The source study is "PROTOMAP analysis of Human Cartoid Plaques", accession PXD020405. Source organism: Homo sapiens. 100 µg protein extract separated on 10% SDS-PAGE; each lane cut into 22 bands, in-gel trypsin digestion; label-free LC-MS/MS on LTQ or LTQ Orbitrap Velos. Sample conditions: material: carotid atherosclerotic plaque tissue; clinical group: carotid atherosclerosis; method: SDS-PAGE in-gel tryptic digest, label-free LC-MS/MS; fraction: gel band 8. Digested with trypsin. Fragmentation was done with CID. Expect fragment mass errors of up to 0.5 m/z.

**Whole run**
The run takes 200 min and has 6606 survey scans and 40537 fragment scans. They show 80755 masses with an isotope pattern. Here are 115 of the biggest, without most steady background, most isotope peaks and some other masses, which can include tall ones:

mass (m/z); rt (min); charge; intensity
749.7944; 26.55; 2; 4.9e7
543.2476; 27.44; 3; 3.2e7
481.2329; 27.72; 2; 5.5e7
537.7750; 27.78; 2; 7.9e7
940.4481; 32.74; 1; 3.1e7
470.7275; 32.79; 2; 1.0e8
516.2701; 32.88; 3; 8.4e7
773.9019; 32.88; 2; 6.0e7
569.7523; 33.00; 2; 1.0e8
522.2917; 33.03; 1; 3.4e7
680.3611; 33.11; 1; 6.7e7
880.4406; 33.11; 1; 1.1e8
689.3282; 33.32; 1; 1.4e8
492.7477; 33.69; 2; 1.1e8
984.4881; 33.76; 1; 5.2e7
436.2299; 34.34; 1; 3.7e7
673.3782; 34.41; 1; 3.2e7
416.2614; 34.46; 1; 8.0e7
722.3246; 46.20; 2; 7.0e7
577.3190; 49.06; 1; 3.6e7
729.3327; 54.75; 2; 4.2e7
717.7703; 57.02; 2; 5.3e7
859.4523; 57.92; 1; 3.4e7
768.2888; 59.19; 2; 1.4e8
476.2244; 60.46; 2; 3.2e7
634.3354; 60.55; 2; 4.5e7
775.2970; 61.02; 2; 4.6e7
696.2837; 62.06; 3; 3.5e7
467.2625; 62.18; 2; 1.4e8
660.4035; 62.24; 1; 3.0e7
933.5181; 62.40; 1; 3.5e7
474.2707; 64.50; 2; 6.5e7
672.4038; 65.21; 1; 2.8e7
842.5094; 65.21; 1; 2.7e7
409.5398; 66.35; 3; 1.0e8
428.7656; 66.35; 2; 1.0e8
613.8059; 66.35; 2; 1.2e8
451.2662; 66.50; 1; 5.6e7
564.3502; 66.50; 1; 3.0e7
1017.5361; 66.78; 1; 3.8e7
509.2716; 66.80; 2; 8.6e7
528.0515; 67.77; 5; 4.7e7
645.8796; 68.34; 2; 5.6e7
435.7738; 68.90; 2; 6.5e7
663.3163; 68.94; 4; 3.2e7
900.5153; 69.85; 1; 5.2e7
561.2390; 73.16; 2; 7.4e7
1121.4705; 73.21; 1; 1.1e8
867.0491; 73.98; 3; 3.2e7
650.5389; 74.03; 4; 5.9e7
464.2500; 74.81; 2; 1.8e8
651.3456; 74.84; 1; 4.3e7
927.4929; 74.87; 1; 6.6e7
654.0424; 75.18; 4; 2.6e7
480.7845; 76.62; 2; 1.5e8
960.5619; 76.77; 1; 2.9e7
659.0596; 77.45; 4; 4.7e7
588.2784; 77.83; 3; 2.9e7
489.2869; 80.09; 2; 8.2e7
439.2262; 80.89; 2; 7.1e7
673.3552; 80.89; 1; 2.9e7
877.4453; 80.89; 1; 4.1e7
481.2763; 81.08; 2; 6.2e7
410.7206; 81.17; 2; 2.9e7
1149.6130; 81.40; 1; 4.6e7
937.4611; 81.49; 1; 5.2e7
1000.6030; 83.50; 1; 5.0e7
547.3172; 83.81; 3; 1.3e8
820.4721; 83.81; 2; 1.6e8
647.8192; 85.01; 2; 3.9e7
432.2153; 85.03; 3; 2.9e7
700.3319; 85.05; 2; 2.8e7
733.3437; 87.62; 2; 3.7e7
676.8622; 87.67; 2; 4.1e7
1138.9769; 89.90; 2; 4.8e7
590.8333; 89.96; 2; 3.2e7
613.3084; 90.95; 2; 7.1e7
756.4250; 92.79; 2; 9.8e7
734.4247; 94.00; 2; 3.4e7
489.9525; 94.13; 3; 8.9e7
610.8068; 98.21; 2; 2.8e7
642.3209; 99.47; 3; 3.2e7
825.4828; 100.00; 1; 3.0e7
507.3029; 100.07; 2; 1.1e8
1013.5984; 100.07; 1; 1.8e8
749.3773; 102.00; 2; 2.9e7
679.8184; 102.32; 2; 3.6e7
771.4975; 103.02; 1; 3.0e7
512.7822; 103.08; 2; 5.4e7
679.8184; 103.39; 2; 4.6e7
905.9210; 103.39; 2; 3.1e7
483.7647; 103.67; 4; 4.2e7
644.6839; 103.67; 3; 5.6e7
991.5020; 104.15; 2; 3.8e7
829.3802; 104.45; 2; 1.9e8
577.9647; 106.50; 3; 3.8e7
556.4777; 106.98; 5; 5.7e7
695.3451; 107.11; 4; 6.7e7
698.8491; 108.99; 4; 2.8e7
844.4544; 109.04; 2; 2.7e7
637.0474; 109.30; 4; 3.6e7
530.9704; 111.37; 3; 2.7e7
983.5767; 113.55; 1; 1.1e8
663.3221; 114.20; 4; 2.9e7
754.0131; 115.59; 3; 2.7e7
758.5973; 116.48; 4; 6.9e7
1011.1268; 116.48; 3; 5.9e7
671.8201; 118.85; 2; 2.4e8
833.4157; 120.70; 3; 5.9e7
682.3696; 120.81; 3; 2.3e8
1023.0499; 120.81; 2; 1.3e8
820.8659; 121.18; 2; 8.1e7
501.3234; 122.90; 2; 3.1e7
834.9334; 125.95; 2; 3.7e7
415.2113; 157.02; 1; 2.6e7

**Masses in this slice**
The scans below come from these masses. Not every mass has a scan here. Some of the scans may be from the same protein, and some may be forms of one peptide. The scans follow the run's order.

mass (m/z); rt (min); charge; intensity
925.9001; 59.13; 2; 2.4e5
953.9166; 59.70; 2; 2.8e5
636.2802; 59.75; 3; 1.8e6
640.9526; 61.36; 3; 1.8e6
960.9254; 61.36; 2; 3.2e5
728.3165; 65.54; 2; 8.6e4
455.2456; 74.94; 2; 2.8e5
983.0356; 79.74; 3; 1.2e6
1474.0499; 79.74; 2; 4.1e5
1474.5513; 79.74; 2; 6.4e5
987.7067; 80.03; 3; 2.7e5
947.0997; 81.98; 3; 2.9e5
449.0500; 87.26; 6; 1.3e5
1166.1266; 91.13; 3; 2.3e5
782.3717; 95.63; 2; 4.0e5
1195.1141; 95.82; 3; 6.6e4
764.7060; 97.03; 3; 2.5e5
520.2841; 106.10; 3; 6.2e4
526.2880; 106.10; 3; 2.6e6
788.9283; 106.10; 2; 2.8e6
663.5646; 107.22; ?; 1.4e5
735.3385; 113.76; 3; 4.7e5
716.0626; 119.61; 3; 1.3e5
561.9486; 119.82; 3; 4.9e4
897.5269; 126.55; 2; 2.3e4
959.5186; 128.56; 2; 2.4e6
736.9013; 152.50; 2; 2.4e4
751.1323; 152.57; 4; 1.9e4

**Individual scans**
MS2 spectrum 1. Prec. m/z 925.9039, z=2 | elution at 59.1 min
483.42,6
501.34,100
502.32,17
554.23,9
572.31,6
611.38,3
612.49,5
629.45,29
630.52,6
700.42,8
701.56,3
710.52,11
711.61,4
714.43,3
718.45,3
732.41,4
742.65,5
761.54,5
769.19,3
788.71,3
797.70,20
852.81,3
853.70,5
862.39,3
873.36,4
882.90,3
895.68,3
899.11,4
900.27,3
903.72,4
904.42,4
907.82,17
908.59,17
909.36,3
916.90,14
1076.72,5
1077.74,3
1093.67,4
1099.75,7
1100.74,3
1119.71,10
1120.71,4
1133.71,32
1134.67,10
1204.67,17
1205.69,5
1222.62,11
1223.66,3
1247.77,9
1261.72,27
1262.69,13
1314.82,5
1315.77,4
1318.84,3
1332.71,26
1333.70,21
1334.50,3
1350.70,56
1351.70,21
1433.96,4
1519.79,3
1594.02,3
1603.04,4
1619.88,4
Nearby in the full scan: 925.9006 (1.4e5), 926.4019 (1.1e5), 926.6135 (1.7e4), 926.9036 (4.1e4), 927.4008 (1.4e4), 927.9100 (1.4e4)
Match: EQC(cam)TAGAGC(cam)C(pam)LQPATGR
Conf.: fairly high, 90%
Protein: Tenascin (TNC, P24821)
Marked peaks: 483.42 [y(5)-H2O], 501.34 [y(5) or b(4)-H2O], 572.31 [b(5)-H2O], 611.38 [y(6)-H2O], 612.49 [y(6)-NH3], 629.45 [y(6)], 630.52 [y(6) isotope], 700.42 [b(7)-H2O], 701.56 [b(7)-H2O isotope], 718.45 [b(7)], 742.65 [y(7)], 797.70 [y(15)++], 916.90 [parent-H2O++], 1076.72 [y(9)], 1077.74 [y(9) isotope], 1133.71 [y(10)], 1134.67 [y(10) isotope], 1204.67 [y(11)], 1222.62 [b(11)], 1223.66 [b(11) isotope], 1261.72 [y(12)], 1262.69 [y(12) isotope], 1314.82 [y(13)-H2O], 1332.71 [y(13)], 1333.70 [y(13) isotope], 1350.70 [b(12)], 1351.70 [b(12) isotope], 1619.88 [b(15)]

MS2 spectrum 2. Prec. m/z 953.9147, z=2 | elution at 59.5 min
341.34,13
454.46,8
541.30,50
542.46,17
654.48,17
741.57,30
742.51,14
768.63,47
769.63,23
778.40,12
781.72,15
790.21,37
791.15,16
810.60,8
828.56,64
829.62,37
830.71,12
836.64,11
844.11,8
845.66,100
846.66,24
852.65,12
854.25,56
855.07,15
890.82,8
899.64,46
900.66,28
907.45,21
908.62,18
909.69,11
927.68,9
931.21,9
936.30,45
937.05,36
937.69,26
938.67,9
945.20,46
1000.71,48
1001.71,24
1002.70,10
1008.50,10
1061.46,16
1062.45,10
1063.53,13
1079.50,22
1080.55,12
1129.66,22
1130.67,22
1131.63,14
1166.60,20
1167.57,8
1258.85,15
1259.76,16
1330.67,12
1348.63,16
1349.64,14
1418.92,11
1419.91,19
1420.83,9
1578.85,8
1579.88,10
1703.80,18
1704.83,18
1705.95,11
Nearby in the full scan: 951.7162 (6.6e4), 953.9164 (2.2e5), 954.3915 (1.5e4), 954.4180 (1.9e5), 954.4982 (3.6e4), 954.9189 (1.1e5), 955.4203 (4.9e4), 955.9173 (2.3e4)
Match: AEQC(cam)C(cam)EETASSISLHGK
Conf.: high, 99%
Protein: Complement component C9 (C9, P02748)
Marked peaks: 341.34 [y(3)], 454.46 [y(4)], 541.30 [y(5)], 542.46 [y(5) isotope], 654.48 [y(6)], 741.57 [y(7)], 742.51 [y(7) isotope], 778.40 [b(6)], 790.21 [y(14)++], 810.60 [y(8)-H2O], 828.56 [y(8)], 829.62 [y(8) isotope], 852.65 [b(15)++], 854.25 [y(15)++], 899.64 [y(9)], 900.66 [y(9) isotope], 907.45 [b(7)], 945.20 [parent-H2O++], 1000.71 [y(10)], 1001.71 [y(10) isotope], 1008.50 [b(8)], 1061.46 [b(9)-H2O], 1079.50 [b(9)], 1080.55 [b(9) isotope], 1129.66 [y(11)], 1166.60 [b(10)], 1167.57 [b(10) isotope], 1258.85 [y(12)], 1348.63 [b(12)-H2O], 1418.92 [y(13)], 1578.85 [y(14)], 1703.80 [b(15)], 1704.83 [b(15) isotope]

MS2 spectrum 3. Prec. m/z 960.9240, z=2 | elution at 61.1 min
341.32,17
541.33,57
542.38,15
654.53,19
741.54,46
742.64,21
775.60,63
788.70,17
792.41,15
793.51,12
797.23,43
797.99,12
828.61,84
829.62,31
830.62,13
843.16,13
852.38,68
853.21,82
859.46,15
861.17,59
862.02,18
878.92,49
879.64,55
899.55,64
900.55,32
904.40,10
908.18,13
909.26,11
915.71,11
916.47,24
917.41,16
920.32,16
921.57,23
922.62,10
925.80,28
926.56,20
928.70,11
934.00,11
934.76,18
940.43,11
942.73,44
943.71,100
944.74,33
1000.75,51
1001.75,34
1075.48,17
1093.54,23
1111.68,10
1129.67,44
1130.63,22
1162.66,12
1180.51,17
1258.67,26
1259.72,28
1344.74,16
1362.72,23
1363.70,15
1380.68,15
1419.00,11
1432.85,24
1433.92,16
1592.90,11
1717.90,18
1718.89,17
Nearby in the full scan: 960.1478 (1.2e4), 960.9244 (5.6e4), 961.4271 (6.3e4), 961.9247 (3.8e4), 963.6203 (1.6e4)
Relative to scan 2, the neutral mass is about 14.02 Da heavier. Shared peaks include that scan's y(5), y(6), y(7), y(8), y(9), y(10), y(11) and y(12). Moved by the same mass, divided by the ion's charge: scan 2's b(6) to 792.41, b(9) to 1093.54, b(10) to 1180.51, b(15) to 1717.90, b(15)++ to 859.46.
Match: AEQC(cam)C(pam)EETASSISLHGK
Conf.: fairly high, 90%
Protein: Complement component C9 (C9, P02748)
Marked peaks: 341.32 [y(3)], 541.33 [y(5)], 542.38 [y(5) isotope], 654.53 [y(6)], 741.54 [y(7)], 742.64 [y(7) isotope], 792.41 [b(6)], 797.23 [y(14)++], 828.61 [y(8)], 829.62 [y(8) isotope], 859.46 [b(15)++], 861.17 [y(15)++], 899.55 [y(9)], 900.55 [y(9) isotope], 904.40 [b(7)-NH3], 916.47 [y(16)-H2O++], 925.80 [y(16)++], 1000.75 [y(10)], 1001.75 [y(10) isotope], 1075.48 [b(9)-H2O], 1093.54 [b(9)], 1111.68 [y(11)-H2O], 1129.67 [y(11)], 1130.63 [y(11) isotope], 1180.51 [b(10)], 1258.67 [y(12)], 1362.72 [b(12)-H2O], 1363.70 [b(12)-H2O isotope], 1380.68 [b(12)], 1432.85 [y(13)], 1433.92 [y(13) isotope], 1592.90 [y(14)], 1717.90 [b(15)], 1718.89 [b(15) isotope]

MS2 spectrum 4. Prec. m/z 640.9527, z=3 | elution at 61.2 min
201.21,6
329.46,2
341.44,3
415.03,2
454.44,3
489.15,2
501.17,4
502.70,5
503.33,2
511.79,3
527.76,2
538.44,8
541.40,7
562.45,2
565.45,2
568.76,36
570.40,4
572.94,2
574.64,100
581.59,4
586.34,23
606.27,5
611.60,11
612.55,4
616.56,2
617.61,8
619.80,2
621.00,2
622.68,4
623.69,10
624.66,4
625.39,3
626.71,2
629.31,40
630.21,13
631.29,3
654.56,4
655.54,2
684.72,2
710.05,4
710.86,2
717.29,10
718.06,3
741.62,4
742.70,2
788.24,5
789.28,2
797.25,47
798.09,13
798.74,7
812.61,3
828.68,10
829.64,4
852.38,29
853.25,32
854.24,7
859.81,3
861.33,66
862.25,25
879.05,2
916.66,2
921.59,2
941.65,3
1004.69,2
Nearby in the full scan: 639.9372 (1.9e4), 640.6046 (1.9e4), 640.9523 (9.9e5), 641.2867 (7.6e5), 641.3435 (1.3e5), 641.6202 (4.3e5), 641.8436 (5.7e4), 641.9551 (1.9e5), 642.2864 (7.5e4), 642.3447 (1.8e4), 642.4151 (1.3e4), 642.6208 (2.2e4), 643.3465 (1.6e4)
Relative to scan 2, the neutral mass is about 14.02 Da heavier. The peaks in common include that scan's y(3), y(4), y(5), y(6), y(7) and y(8). Shifted by that mass, divided by the ion's charge: that scan's y(14)++ to 797.25, y(15)++ to 861.33.
Match: AEQC(cam)C(cam)E(me)ETASSISLHGK
Conf.: medium, 65%
Not ruled out: AEQC(cam)C(cam)EE(me)TASSISLHGK - very low, 20%
The site of the modification is ambiguous.
Protein: Complement component C9 (C9, P02748)
Marked peaks (best match): 201.21 [b(2)], 341.44 [y(3)], 454.44 [y(4)], 489.15 [b(4)], 511.79 [b(8)++], 538.44 [b(9)-H2O++], 541.40 [y(5)], 565.45 [y(11)++], 574.64 [y(15)+++], 611.60 [y(16)-H2O+++], 617.61 [y(16)+++], 654.56 [y(6)], 655.54 [y(6) isotope], 717.29 [y(13)++], 741.62 [y(7)], 742.70 [y(7) isotope], 797.25 [y(14)++], 828.68 [y(8)], 829.64 [y(8) isotope], 861.33 [y(15)++]

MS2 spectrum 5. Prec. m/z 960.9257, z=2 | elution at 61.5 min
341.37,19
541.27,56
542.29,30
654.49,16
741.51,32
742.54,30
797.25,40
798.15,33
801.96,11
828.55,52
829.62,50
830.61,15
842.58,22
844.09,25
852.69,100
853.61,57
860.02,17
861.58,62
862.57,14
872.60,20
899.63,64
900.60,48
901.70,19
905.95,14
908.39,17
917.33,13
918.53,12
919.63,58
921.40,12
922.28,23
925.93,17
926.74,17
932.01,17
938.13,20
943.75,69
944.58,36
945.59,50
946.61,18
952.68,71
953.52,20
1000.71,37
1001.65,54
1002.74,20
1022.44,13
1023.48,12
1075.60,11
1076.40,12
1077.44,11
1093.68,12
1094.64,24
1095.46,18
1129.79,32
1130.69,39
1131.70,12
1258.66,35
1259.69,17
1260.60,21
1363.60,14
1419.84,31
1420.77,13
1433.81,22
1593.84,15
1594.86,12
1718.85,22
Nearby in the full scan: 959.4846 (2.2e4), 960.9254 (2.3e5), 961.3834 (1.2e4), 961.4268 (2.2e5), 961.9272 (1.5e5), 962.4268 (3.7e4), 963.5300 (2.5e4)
Same precursor as scan 3 and at about the same time. A modification may sit on another residue here, which would move the fragments between the two sites. Shared peaks include that scan's y(6), y(7), y(8), y(9), y(10), y(11), y(12) and y(14)++.
Match: AEQC(pam)C(cam)EETASSISLHGK
Conf.: fairly high, 90%
Protein: Complement component C9 (C9, P02748)
Marked peaks: 341.37 [y(3)], 541.27 [y(5)], 654.49 [y(6)], 741.51 [y(7)], 797.25 [y(14)++], 828.55 [y(8)], 899.63 [y(9)], 921.40 [b(7)], 1000.71 [y(10)], 1022.44 [b(8)], 1075.60 [b(9)-H2O], 1076.40 [b(9)-NH3], 1093.68 [b(9)], 1129.79 [y(11)], 1258.66 [y(12)], 1259.69 [y(12) isotope], 1363.60 [b(12)-NH3]

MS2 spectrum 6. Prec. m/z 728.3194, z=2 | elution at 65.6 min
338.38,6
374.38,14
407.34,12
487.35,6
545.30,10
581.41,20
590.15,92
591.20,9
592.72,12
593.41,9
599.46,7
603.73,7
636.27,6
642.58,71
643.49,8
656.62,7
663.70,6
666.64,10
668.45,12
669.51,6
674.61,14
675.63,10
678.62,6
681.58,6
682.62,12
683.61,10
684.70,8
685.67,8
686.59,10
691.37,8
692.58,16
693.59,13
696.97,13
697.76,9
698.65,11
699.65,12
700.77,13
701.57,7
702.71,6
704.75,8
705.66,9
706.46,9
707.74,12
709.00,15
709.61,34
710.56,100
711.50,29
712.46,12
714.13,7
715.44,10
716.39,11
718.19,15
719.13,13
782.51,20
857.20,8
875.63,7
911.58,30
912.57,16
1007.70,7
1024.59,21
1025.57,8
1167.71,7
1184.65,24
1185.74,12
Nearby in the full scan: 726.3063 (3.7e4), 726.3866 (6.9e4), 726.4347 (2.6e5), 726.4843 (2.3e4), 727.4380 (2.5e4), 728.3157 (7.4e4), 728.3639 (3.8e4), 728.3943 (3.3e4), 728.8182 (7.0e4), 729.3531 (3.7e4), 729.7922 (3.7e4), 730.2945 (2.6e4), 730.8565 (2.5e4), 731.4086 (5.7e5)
Match: TAVC(cam)IENSC(pam)MEK
Conf.: fairly high, 90%
Protein: Periostin (POSTN, Q15063)
Marked peaks: 407.34 [y(3)], 545.30 [b(5)], 581.41 [y(4)], 642.58 [y(10)++], 668.45 [y(5)], 669.51 [y(5) isotope], 674.61 [b(6)], 782.51 [y(6)], 875.63 [b(8)], 911.58 [y(7)], 912.57 [y(7) isotope], 1007.70 [y(8)-NH3], 1024.59 [y(8)], 1025.57 [y(8) isotope], 1167.71 [y(9)-NH3], 1184.65 [y(9)], 1185.74 [y(9) isotope]

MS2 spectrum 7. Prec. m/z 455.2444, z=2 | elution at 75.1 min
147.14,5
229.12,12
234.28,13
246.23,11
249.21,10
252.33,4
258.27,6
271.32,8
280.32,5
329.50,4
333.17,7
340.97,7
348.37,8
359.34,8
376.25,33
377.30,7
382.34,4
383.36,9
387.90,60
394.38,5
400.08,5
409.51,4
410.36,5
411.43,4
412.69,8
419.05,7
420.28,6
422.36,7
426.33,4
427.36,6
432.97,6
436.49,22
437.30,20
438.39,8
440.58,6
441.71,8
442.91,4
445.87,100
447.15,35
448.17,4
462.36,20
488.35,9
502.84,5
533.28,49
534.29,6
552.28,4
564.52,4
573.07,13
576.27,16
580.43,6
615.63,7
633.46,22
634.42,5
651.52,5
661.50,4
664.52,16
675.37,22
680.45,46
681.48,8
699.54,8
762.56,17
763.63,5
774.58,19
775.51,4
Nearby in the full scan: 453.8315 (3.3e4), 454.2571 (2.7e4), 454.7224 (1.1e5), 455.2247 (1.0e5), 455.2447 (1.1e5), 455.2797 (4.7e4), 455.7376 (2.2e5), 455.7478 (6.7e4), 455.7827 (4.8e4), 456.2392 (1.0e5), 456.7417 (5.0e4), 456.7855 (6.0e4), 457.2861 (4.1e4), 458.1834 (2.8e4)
Match: FTQLC(pam)VK
Conf.: medium, 75%
Not ruled out: something else - very low, 25%
Protein: Dual oxidase 2 (DUOX2, Q9NRD8) (or a close relative), if the peptide is right
Marked peaks: 147.14 [y(1)], 246.23 [y(2)], 249.21 [b(2)], 359.34 [b(3)-H2O], 445.87 [parent-H2O++], 447.15 [parent-NH3++], 462.36 [a(4)], 533.28 [y(4)], 534.29 [y(4) isotope], 661.50 [y(5)], 664.52 [b(5)], 762.56 [y(6)]

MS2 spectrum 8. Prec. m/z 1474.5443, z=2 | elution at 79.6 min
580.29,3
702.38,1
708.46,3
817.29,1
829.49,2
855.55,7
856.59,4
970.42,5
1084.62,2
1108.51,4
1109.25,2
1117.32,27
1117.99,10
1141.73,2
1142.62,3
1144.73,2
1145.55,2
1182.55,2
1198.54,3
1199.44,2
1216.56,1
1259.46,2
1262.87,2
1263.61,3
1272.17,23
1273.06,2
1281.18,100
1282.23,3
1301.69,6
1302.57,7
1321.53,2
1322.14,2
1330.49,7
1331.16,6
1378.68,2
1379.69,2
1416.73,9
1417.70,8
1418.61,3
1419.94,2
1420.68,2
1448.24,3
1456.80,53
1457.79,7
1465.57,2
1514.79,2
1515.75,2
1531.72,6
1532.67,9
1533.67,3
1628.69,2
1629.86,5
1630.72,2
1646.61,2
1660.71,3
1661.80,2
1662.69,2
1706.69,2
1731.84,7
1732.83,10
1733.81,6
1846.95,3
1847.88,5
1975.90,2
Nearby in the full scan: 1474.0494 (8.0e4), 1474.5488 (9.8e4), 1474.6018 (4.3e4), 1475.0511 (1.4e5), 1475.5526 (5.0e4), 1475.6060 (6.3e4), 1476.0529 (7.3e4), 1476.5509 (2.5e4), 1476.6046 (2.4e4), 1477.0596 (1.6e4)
Match: QC(cam)VPTEPC(cam)EDAEDDC(cam)GN(deam)DFQC(cam)STGR
Conf.: fairly high, 95%
Protein: Complement component C9 (C9, P02748)
Marked peaks: 580.29 [y(5)], 708.46 [y(6)], 855.55 [y(7)], 856.59 [y(7) isotope], 970.42 [y(8)], 1084.62 [b(9)-NH3], 1108.51 [y(19)-H2O++], 1117.32 [y(19)++], 1142.62 [y(10)], 1198.54 [b(10)-H2O], 1199.44 [b(10)-H2O isotope], 1272.17 [y(22)-H2O++], 1281.18 [y(22)++], 1302.57 [y(11)], 1416.73 [b(12)], 1417.70 [y(12)], 1418.61 [y(12) isotope], 1515.75 [y(13)-NH3], 1531.72 [b(13)], 1532.67 [y(13)], 1533.67 [y(13) isotope], 1628.69 [b(14)-H2O], 1629.86 [b(14)-NH3], 1630.72 [b(14)-NH3 isotope], 1732.83 [y(15)], 1733.81 [y(15) isotope], 1847.88 [y(16)]

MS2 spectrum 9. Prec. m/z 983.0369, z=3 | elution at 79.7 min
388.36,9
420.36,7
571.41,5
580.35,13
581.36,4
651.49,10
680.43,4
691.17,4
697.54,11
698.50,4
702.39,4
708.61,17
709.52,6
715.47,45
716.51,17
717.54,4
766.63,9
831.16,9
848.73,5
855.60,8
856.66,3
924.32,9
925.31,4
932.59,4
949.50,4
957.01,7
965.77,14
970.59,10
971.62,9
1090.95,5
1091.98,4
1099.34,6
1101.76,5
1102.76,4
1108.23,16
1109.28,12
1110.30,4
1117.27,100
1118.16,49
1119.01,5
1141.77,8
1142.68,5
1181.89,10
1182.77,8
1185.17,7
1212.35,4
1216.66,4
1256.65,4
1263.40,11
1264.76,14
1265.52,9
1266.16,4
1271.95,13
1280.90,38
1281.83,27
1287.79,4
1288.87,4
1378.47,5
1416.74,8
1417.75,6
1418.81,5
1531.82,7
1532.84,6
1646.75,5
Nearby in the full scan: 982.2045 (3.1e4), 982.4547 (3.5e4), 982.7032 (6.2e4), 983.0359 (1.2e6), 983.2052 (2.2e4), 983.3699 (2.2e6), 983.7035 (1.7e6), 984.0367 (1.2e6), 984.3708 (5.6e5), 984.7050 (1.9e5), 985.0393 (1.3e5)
Relative to scan 8, this peptide measures about 0.99 Da lighter. The peaks in common include that scan's y(5), y(7), y(8), y(19)++ and y(22)++.
Match: QC(cam)VPTEPC(cam)EDAEDDC(cam)GNDFQC(cam)STGR
Conf.: high, 99%
Protein: Complement component C9 (C9, P02748)
Marked peaks: 388.36 [b(3)], 420.36 [y(4)], 571.41 [y(10)++], 580.35 [y(5)], 581.36 [y(5) isotope], 651.49 [y(11)++], 697.54 [b(6)-H2O], 715.47 [b(6)], 716.51 [b(6) isotope], 766.63 [y(13)++ or b(13)++], 831.16 [y(14)++], 855.60 [y(7)], 856.66 [y(7) isotope], 924.32 [y(16)++], 932.59 [b(16)++], 970.59 [y(8)], 1108.23 [y(19)-H2O++], 1117.27 [y(19)++], 1181.89 [y(20)++], 1216.66 [b(10)], 1264.76 [b(21)++], 1280.90 [y(22)++], 1287.79 [b(11)], 1416.74 [b(12) or y(12)], 1646.75 [b(14)]

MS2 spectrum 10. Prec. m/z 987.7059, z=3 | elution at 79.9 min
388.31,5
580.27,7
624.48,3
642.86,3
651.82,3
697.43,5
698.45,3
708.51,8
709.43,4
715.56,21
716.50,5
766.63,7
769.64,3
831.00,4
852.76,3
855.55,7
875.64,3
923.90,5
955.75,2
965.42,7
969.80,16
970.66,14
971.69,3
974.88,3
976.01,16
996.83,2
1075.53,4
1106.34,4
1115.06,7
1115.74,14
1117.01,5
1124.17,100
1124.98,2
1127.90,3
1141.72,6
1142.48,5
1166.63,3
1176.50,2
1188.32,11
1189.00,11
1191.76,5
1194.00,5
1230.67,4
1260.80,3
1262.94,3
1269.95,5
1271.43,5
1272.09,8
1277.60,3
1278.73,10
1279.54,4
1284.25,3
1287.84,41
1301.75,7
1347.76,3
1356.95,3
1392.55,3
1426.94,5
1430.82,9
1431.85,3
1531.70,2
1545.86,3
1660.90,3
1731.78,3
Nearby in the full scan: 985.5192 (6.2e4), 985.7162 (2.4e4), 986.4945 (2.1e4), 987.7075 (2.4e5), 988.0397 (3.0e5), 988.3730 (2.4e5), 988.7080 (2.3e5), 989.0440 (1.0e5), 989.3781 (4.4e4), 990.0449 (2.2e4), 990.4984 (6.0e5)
Relative to scan 9, this peptide measures about 14.01 Da heavier. Shared peaks include that scan's b(3), b(6), y(7) and y(8). Shifted by that mass, divided by the ion's charge: scan 9's b(10) to 1230.67, y(19)++ to 1124.17, y(22)++ to 1287.84.
Match: QC(cam)VPTEPC(pam)EDAEDDC(cam)GNDFQC(cam)STGR
Conf.: medium, 70%
Not ruled out: something else - very low, 30%
Protein: Complement component C9 (C9, P02748), if the peptide is right
Marked peaks: 388.31 [b(3)], 697.43 [b(6)-H2O], 708.51 [y(6)], 709.43 [y(6) isotope], 715.56 [b(6)], 716.50 [b(6) isotope], 766.63 [y(13)++], 855.55 [y(7)], 970.66 [y(8)], 971.69 [y(8) isotope], 996.83 [b(17)++], 1075.53 [y(18)++], 1115.74 [b(9)], 1124.17 [y(19)++], 1141.72 [y(10)], 1188.32 [y(20)++], 1191.76 [b(20)++], 1230.67 [b(10)], 1278.73 [y(22)-H2O++], 1287.84 [y(22)++], 1430.82 [b(12)], 1431.85 [b(12) isotope], 1531.70 [y(13)], 1545.86 [b(13)], 1731.78 [y(15)]

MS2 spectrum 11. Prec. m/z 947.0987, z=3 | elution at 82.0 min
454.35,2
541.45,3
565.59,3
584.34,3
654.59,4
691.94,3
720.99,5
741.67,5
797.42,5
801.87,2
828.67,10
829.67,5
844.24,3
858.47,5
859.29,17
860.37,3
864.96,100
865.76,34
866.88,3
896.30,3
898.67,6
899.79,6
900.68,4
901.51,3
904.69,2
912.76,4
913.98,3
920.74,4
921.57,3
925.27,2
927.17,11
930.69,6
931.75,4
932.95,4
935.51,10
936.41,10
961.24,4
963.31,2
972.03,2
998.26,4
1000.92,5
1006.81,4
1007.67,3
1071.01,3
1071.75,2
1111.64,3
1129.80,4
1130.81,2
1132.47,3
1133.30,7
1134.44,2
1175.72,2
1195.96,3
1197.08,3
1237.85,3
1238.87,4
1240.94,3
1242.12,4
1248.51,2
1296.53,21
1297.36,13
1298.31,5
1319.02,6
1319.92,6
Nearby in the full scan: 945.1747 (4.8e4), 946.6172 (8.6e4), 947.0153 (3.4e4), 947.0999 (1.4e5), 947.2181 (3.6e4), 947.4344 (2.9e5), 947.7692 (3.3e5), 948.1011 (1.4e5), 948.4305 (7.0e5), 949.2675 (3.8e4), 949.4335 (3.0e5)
Compared with scan 5, this peptide measures about 918.44 Da heavier. Recurring here: that scan's y(5), y(6), y(7), y(8), y(9) and y(11).
Match: FTPTETNKAEQC(cam)C(pam)EETASSISLHGK
Conf.: medium, 70%
Not ruled out: something else - very low, 30%
Protein: Complement component C9 (C9, P02748), if the peptide is right
Marked peaks: 454.35 [y(4)], 541.45 [y(5)], 654.59 [y(6)], 741.67 [y(7)], 828.67 [y(8)], 829.67 [y(8) isotope], 899.79 [y(9)], 900.68 [y(9) isotope], 920.74 [b(15)++], 961.24 [y(17)++], 1006.81 [b(17)++], 1129.80 [y(11)], 1130.81 [y(11) isotope], 1296.53 [y(23)++]

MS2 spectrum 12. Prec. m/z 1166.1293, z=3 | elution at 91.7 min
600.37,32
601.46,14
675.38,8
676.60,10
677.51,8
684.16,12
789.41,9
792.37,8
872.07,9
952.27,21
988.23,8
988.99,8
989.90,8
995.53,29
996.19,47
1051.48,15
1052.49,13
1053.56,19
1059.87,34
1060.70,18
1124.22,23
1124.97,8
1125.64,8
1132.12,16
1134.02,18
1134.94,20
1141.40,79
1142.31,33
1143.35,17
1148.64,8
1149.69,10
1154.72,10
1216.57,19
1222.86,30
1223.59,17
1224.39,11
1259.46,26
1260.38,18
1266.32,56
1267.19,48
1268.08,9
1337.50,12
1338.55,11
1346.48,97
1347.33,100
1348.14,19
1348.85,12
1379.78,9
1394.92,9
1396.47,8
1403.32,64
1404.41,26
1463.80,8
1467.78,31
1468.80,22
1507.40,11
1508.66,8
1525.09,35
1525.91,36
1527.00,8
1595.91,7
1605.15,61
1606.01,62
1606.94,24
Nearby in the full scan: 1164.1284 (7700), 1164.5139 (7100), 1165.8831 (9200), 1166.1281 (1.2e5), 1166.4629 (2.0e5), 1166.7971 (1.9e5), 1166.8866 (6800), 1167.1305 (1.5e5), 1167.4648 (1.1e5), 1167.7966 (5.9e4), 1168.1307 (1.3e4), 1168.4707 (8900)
Match: C(cam)QC(cam)DELC(cam)SYYQSC(cam)C(cam)TDYTAE(me)C(cam)KPQVTR
Conf.: very low, 15%
Not ruled out: C(cam)QC(cam)DELC(cam)SYYQSC(cam)C(cam)TD(me)YTAEC(cam)KPQVTR - very low, 10%; C(cam)QC(cam)DELC(cam)SYYQSC(cam)C(cam)TDYTAEC(cam)K(me)PQVTR - very low, 10%; something else - medium, 65%
The site of the modification is ambiguous.
Protein: Vitronectin (VTN, P04004), if the peptide is right
Marked peaks (best match): 600.37 [y(5)], 601.46 [y(5) isotope], 792.37 [y(13)++], 872.07 [y(14)++], 952.27 [y(15)++], 995.53 [y(16)++], 1059.87 [y(17)++], 1132.12 [y(18)-H2O++], 1141.40 [y(18)++], 1216.57 [b(9)], 1222.86 [y(19)++], 1266.32 [y(20)++], 1346.48 [y(21)++], 1463.80 [y(12)-H2O], 1507.40 [b(11)], 1525.09 [y(24)++], 1595.91 [y(25)-H2O++]

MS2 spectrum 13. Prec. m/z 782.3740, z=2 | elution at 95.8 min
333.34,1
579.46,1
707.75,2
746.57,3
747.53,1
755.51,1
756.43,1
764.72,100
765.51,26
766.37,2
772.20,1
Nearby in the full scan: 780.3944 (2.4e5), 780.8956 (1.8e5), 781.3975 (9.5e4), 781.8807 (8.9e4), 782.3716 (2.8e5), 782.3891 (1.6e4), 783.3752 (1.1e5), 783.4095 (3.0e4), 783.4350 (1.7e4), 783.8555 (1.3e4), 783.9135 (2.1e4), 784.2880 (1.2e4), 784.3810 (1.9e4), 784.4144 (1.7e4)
Match: EAQ(deam)TLDSQIQETSI
Conf.: very low, 10%
Not ruled out: EAQTLDSQIQ(deam)ETSI - very low, 5%; EAQTLDSQ(deam)IQETSI - very low, 5%; something else - medium, 80%
The site of the modification is ambiguous.
Protein: Microtubule-associated protein 4 (MAP4, P27816), if the peptide is right
Marked peaks (best match): 746.57 [b(7)], 747.53 [b(7) isotope]

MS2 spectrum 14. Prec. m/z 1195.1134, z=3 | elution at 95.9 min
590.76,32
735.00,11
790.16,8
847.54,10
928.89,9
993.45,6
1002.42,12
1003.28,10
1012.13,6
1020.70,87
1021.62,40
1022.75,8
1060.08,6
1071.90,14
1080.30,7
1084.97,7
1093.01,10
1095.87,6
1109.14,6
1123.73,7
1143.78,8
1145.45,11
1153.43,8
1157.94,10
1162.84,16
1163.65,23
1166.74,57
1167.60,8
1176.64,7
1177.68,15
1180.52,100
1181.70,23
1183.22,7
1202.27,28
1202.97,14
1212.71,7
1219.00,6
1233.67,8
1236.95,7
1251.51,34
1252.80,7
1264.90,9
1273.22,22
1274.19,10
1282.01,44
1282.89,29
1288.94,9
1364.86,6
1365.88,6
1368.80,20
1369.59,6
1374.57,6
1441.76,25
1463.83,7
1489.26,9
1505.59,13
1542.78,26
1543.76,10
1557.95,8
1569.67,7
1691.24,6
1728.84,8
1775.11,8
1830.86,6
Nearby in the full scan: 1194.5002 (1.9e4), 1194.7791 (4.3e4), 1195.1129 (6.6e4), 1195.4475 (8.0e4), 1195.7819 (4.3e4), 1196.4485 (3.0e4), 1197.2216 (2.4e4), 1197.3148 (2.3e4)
Match: C(cam)IDGQC(cam)IC(cam)DDGFTGEDC(cam)SQ(deam)LAC(cam)PSDC(cam)NDQGK
Conf.: medium, 75%
Not ruled out: something else - very low, 25%
Protein: Tenascin (TNC, P24821), if the peptide is right
Marked peaks: 590.76 [y(10)++], 847.54 [b(7)], 1002.42 [b(17)++ or y(9)-H2O], 1020.70 [y(9)], 1071.90 [y(19)++], 1145.45 [y(20)++], 1163.65 [y(10)-NH3], 1166.74 [b(20)++], 1180.52 [y(10)], 1181.70 [y(10) isotope], 1233.67 [y(11)-H2O], 1251.51 [y(11)], 1288.94 [y(23)++], 1364.86 [y(12)], 1365.88 [y(12) isotope], 1374.57 [b(24)++], 1441.76 [b(12)], 1505.59 [y(26)++], 1542.78 [b(13)], 1543.76 [b(13) isotope], 1728.84 [b(15)]

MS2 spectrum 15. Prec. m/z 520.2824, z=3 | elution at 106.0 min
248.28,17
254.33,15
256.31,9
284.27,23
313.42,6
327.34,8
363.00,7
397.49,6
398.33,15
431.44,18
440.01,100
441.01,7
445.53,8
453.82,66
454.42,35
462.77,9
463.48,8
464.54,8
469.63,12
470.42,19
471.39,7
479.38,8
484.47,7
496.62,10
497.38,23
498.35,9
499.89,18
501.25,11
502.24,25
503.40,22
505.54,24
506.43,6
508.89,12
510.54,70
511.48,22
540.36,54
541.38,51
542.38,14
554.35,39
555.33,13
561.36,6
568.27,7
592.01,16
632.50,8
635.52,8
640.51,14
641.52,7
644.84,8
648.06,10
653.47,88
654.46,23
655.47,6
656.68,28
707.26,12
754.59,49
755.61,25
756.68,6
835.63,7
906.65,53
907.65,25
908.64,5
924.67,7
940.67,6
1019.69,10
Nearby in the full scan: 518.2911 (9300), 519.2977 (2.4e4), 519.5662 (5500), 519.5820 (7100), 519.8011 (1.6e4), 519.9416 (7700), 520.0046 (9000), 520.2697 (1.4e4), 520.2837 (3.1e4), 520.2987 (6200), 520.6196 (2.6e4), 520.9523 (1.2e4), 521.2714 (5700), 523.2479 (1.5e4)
Match: unidentified

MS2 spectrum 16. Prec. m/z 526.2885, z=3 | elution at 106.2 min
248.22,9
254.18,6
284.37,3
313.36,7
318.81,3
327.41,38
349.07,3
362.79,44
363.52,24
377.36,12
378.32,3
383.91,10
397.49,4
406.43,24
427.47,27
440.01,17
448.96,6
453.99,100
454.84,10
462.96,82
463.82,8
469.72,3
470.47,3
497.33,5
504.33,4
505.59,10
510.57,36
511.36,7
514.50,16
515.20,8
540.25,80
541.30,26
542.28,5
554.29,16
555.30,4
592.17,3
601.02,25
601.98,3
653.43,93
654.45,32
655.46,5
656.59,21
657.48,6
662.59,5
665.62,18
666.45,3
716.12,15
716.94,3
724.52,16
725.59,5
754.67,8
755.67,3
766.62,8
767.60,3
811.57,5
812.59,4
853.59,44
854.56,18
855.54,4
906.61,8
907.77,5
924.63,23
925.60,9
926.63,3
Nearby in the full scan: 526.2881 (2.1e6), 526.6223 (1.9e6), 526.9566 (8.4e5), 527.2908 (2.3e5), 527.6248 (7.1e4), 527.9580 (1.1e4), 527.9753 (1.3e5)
Match: RPWNVASLIYETK
Conf.: high, 99%
Protein: Complement component C9 (C9, P02748)
Marked peaks: 248.22 [y(2)], 254.18 [b(2)], 327.41 [b(5)++ or y(5)++], 362.79 [b(6)++], 377.36 [y(3)], 378.32 [y(3) isotope], 383.91 [y(6)++], 406.43 [b(7)++], 427.47 [y(7)++], 453.99 [b(8)-H2O++ or y(8)-H2O++], 462.96 [y(8)++ or b(8)++], 510.57 [b(9)-H2O++], 540.25 [y(4)], 541.30 [y(4) isotope], 554.29 [b(4)], 555.30 [b(4) isotope], 601.02 [b(10)++], 653.43 [y(5) or b(5)], 656.59 [b(11)-H2O++], 662.59 [y(11)++], 665.62 [b(11)++], 716.12 [b(12)++], 724.52 [b(6)], 725.59 [b(6) isotope], 766.62 [y(6)], 767.60 [y(6) isotope], 811.57 [b(7)], 853.59 [y(7)], 854.56 [y(7) isotope], 906.61 [b(8)-H2O or y(8)-H2O], 924.63 [y(8) or b(8)]

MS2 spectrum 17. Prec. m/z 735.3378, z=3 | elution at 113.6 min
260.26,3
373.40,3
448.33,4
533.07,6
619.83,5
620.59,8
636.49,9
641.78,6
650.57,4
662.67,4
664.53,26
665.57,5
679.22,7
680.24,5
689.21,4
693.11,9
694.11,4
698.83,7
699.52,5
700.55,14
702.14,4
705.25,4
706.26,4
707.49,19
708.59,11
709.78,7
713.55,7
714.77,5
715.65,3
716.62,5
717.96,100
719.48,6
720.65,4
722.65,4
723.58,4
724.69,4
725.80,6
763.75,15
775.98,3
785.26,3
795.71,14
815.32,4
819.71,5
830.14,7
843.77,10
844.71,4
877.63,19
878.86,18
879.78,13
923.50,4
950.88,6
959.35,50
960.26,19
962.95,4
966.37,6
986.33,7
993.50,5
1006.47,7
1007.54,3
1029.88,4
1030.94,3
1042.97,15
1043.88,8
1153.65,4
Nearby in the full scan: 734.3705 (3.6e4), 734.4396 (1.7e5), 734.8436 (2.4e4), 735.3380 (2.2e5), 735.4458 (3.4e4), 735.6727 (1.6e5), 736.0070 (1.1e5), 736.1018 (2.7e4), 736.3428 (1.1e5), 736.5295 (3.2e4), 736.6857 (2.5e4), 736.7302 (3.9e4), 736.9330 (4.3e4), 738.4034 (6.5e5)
Match: C(pam)LC(cam)AC(cam)PFKFEGIAC(cam)EISK
Conf.: medium, 75%
Not ruled out: something else - very low, 25%
Protein: Complement component C9 (C9, P02748), if the peptide is right
Marked peaks: 448.33 [b(3)], 636.49 [y(5)], 664.53 [b(10)++], 679.22 [b(5)], 693.11 [b(11)++], 707.49 [y(6)], 708.59 [y(6) isotope], 763.75 [y(13)++], 843.77 [y(14)++], 877.63 [y(8)], 923.50 [b(7)], 959.35 [y(16)++], 1153.65 [y(10)]

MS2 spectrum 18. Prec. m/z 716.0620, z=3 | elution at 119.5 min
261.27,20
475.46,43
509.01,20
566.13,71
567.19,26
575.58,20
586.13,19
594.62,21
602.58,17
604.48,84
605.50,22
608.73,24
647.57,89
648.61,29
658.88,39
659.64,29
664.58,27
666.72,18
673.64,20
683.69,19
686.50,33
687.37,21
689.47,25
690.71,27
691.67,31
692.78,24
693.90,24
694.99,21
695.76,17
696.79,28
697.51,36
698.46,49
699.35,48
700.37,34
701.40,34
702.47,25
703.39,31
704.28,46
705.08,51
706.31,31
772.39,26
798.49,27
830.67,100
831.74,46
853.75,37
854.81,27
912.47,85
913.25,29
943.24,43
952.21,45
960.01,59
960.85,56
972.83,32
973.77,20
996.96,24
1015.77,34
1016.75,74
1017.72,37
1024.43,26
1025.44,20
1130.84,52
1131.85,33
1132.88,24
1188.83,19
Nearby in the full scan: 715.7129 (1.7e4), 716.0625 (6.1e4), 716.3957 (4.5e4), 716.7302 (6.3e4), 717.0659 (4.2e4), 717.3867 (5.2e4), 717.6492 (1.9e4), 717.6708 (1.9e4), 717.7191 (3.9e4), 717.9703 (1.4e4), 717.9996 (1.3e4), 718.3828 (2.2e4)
Match: VKVGLNELYN(deam)GQILETIGGK
Conf.: fairly high, 90%
Not ruled out: VKVGLN(deam)ELYNGQILETIGGK - very low, 10%
The site of the modification is ambiguous.
Protein: Periostin (POSTN, Q15063)
Marked peaks (best match): 261.27 [y(3)], 475.46 [y(5)], 566.13 [y(11)++], 586.13 [b(11)-H2O++], 604.48 [y(6)], 605.50 [y(6) isotope], 647.57 [y(12)++], 658.88 [b(12)++], 704.28 [y(13)++], 772.39 [b(14)++], 830.67 [y(8)], 831.74 [y(8) isotope], 853.75 [b(8)], 960.01 [y(18)++], 1015.77 [y(10)], 1016.75 [b(9)], 1017.72 [b(9) isotope], 1024.43 [y(19)++], 1130.84 [y(11)], 1131.85 [y(11) isotope], 1188.83 [b(11)]

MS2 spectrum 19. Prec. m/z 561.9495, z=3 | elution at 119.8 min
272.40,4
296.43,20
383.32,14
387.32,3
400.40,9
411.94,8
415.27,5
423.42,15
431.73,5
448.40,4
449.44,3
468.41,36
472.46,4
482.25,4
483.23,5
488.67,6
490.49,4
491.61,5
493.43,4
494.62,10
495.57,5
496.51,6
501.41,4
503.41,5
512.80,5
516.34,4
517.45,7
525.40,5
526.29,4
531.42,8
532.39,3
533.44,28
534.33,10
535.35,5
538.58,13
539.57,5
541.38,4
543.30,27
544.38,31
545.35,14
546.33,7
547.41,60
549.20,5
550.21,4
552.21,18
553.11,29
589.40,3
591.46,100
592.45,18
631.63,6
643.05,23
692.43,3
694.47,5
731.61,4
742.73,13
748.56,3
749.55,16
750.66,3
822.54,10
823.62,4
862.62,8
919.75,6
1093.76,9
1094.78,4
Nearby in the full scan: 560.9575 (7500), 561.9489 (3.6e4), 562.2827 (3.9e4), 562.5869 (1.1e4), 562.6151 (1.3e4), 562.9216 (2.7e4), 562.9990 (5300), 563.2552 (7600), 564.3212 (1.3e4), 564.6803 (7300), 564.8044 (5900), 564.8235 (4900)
Match: SIAQYWLGC(pam)PAPGHL
Conf.: medium, 70%
Not ruled out: something else - very low, 30%
Protein: Vitronectin (VTN, P04004), if the peptide is right
Marked peaks: 272.40 [b(3)], 296.43 [y(6)++], 383.32 [y(7)++ or b(4)-NH3], 400.40 [b(4)], 411.94 [y(8)++], 423.42 [y(4)], 468.41 [y(9)++], 494.62 [y(5)], 538.58 [b(9)-H2O++], 547.41 [b(9)++], 591.46 [y(6)], 592.45 [y(6) isotope], 631.63 [b(11)++], 643.05 [y(11)++], 731.61 [b(6)-H2O], 742.73 [y(13)++], 749.55 [b(6)], 750.66 [b(6) isotope], 822.54 [y(8)], 823.62 [y(8) isotope], 862.62 [b(7)], 919.75 [b(8)], 1093.76 [b(9)], 1094.78 [b(9) isotope]

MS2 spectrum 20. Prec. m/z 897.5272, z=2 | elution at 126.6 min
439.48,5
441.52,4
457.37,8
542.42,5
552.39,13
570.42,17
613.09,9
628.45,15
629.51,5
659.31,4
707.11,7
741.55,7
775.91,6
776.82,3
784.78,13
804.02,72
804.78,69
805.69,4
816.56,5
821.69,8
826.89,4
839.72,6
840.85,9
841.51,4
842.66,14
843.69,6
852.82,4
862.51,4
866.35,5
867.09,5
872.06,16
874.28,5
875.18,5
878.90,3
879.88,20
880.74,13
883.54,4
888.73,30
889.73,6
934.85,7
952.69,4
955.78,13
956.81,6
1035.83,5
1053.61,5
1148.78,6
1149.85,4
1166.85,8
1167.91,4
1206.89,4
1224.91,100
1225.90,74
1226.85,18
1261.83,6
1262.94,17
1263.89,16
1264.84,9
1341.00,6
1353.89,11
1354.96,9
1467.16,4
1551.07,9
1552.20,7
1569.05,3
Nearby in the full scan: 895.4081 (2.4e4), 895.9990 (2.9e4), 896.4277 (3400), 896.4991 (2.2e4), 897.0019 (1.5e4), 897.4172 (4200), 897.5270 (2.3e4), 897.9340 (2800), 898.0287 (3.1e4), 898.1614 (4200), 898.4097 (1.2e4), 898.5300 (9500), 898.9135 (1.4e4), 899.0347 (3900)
Match: ILTLEPTALTIC(pam)PIPK
Conf.: fairly high, 90%
Protein: Butyrophilin subfamily 3 member A3 (BTN3A3, O00478)
Marked peaks: 441.52 [b(4)], 542.42 [a(5)], 552.39 [b(5)-H2O], 570.42 [b(5)], 613.09 [y(11)++], 628.45 [y(5)], 629.51 [y(5) isotope], 741.55 [y(6)], 784.78 [y(14)++], 821.69 [b(8)-H2O], 839.72 [b(8)], 842.66 [y(7)], 843.69 [y(7) isotope], 888.73 [parent-H2O++], 934.85 [b(9)-H2O], 952.69 [b(9)], 955.78 [y(8)], 956.81 [y(8) isotope], 1035.83 [b(10)-H2O], 1053.61 [b(10)], 1148.78 [b(11)-H2O], 1166.85 [b(11)], 1167.91 [b(11) isotope], 1206.89 [y(11)-H2O], 1224.91 [y(11)], 1225.90 [y(11) isotope], 1341.00 [b(12)], 1353.89 [y(12)], 1354.96 [y(12) isotope], 1551.07 [b(14)], 1552.20 [b(14) isotope]

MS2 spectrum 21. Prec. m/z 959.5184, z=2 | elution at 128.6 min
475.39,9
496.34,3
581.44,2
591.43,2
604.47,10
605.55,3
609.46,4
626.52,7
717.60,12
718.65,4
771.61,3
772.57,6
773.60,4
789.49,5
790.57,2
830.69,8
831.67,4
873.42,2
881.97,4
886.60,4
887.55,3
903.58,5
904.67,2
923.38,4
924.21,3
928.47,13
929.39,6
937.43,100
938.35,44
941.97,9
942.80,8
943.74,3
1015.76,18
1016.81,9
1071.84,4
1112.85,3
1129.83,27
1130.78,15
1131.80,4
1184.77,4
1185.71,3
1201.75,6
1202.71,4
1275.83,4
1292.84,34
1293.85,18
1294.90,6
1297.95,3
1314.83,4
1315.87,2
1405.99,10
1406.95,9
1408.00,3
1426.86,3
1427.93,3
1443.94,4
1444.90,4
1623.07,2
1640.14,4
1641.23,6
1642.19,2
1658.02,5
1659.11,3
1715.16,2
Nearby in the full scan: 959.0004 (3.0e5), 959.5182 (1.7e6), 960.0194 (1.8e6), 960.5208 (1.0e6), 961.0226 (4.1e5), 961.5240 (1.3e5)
Relative to scan 18, this peptide measures about 228.14 Da lighter. The peaks in common include that scan's y(5), y(6), y(8) and y(10).
Match: VGLNELYNGQILETIGGK
Conf.: high, 99%
Protein: Periostin (POSTN, Q15063)
Marked peaks: 475.39 [y(5)], 496.34 [b(5)-NH3], 604.47 [y(6)], 605.55 [y(6) isotope], 609.46 [b(6)-NH3], 626.52 [b(6)], 717.60 [y(7)], 718.65 [y(7) isotope], 771.61 [b(7)-H2O], 772.57 [b(7)-NH3], 773.60 [b(7)-NH3 isotope], 789.49 [b(7)], 790.57 [b(7) isotope], 830.69 [y(8)], 831.67 [y(8) isotope], 886.60 [b(8)-NH3], 887.55 [b(8)-NH3 isotope], 903.58 [b(8)], 904.67 [b(8) isotope], 1015.76 [y(10)], 1016.81 [y(10) isotope], 1129.83 [y(11)], 1130.78 [y(11) isotope], 1184.77 [b(11)-NH3], 1185.71 [b(11)-NH3 isotope], 1201.75 [b(11)], 1202.71 [b(11) isotope], 1275.83 [y(12)-NH3], 1292.84 [y(12)], 1293.85 [y(12) isotope], 1297.95 [b(12)-NH3], 1314.83 [b(12)], 1315.87 [b(12) isotope], 1405.99 [y(13)], 1406.95 [y(13) isotope], 1426.86 [b(13)-NH3], 1427.93 [b(13)-NH3 isotope], 1443.94 [b(13)], 1444.90 [b(13) isotope], 1640.14 [b(15)-H2O], 1658.02 [b(15)], 1659.11 [b(15) isotope], 1715.16 [b(16)]

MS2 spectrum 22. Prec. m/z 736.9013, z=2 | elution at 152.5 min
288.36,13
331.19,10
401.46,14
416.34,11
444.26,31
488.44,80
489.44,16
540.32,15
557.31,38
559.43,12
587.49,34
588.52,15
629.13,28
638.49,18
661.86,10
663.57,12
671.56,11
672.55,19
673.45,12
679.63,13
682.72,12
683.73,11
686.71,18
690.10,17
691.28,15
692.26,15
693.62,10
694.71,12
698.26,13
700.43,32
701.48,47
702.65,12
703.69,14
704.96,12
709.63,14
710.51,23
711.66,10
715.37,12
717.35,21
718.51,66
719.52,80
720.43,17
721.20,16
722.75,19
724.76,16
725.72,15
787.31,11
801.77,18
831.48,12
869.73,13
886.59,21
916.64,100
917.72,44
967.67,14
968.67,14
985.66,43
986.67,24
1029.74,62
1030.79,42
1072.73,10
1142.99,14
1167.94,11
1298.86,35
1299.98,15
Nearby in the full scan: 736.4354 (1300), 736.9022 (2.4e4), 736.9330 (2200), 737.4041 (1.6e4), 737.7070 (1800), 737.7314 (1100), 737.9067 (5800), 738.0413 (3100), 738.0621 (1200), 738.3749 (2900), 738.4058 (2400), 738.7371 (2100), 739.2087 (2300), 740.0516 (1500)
Match: SENLIDDVVSLIR
Conf.: high, 99%
Protein: Complement component C9 (C9, P02748)
Marked peaks: 288.36 [y(2)], 331.19 [b(3)], 401.46 [y(3)], 416.34 [a(4)], 444.26 [b(4)], 488.44 [y(4)], 489.44 [y(4) isotope], 540.32 [b(5)-NH3], 557.31 [b(5)], 587.49 [y(5)], 588.52 [y(5) isotope], 629.13 [y(11)++], 672.55 [b(6)], 686.71 [y(6)], 693.62 [y(12)++], 801.77 [y(7)], 886.59 [b(8)], 916.64 [y(8)], 917.72 [y(8) isotope], 967.67 [b(9)-H2O], 968.67 [b(9)-NH3], 985.66 [b(9)], 986.67 [b(9) isotope], 1029.74 [y(9)], 1030.79 [y(9) isotope], 1072.73 [b(10)], 1298.86 [b(12)], 1299.98 [b(12) isotope]

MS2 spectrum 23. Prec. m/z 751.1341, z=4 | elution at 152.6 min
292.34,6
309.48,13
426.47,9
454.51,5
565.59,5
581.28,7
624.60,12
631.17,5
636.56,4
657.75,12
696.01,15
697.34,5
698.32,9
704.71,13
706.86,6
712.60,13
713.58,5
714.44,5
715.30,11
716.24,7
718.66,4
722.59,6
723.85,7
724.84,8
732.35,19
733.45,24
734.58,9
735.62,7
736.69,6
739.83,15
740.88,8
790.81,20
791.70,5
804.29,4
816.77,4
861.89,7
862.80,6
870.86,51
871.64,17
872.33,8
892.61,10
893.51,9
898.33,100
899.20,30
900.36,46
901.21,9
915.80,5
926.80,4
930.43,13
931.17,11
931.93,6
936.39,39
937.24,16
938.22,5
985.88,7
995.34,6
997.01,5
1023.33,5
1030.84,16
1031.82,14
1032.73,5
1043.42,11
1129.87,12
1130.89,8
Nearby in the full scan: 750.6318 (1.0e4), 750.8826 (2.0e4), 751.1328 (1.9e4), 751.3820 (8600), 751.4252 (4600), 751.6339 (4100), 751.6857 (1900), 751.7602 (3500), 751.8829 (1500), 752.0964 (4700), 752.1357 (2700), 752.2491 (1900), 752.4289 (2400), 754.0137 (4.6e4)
Match: not identified

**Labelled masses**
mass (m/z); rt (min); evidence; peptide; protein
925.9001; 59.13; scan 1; EQC(cam)TAGAGC(cam)C(pam)LQPATGR; TNC
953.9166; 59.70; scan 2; AEQC(cam)C(cam)EETASSISLHGK; C9
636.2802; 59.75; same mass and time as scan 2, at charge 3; AEQC(cam)C(cam)EETASSISLHGK; C9
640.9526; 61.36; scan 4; AEQC(cam)C(cam)E(me)ETASSISLHGK (site uncertain); C9
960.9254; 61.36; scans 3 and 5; AEQC(cam)C(pam)EETASSISLHGK; C9
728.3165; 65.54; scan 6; TAVC(cam)IENSC(pam)MEK; POSTN
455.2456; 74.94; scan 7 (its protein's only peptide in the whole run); FTQLC(pam)VK (uncertain); DUOX2 (or a close relative), if the peptide is right (rests on one peptide)
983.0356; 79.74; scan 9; QC(cam)VPTEPC(cam)EDAEDDC(cam)GNDFQC(cam)STGR; C9
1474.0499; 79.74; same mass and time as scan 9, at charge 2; QC(cam)VPTEPC(cam)EDAEDDC(cam)GNDFQC(cam)STGR; C9
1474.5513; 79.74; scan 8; QC(cam)VPTEPC(cam)EDAEDDC(cam)GN(deam)DFQC(cam)STGR; C9
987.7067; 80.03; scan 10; QC(cam)VPTEPC(pam)EDAEDDC(cam)GNDFQC(cam)STGR (uncertain); C9, if the peptide is right
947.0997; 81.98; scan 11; FTPTETNKAEQC(cam)C(pam)EETASSISLHGK (uncertain); C9, if the peptide is right
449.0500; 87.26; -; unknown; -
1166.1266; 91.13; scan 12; C(cam)QC(cam)DELC(cam)SYYQSC(cam)C(cam)TDYTAE(me)C(cam)KPQVTR (only a guess); VTN, if the peptide is right
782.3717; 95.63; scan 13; EAQ(deam)TLDSQIQETSI (only a guess); MAP4, if the peptide is right
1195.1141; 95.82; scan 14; C(cam)IDGQC(cam)IC(cam)DDGFTGEDC(cam)SQ(deam)LAC(cam)PSDC(cam)NDQGK (uncertain); TNC, if the peptide is right
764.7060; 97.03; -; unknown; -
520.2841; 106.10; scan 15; unknown; -
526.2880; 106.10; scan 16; RPWNVASLIYETK; C9
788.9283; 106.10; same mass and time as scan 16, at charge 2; RPWNVASLIYETK; C9
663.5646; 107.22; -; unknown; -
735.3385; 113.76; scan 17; C(pam)LC(cam)AC(cam)PFKFEGIAC(cam)EISK (uncertain); C9, if the peptide is right
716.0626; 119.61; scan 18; VKVGLNELYN(deam)GQILETIGGK (site uncertain); POSTN
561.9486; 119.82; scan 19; SIAQYWLGC(pam)PAPGHL (uncertain); VTN, if the peptide is right
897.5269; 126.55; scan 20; ILTLEPTALTIC(pam)PIPK; BTN3A3
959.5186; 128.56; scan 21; VGLNELYNGQILETIGGK; POSTN
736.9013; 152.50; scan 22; SENLIDDVVSLIR; C9
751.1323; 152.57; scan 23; unknown; -

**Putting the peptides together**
- Scans 2, 3, 4, 5, 8, 9, 16 and 22: 4 peptides of Complement component C9 (C9, P02748). These scans cover residues 87-111, 195-207, 251-267 and 418-430 of its 559 residues. Scans 10, 11 and 17 may belong here too.
- Scans 6, 18 and 21: 3 peptides of Periostin (POSTN, Q15063). These scans cover residues 436-455 and 464-475 of its 836 residues.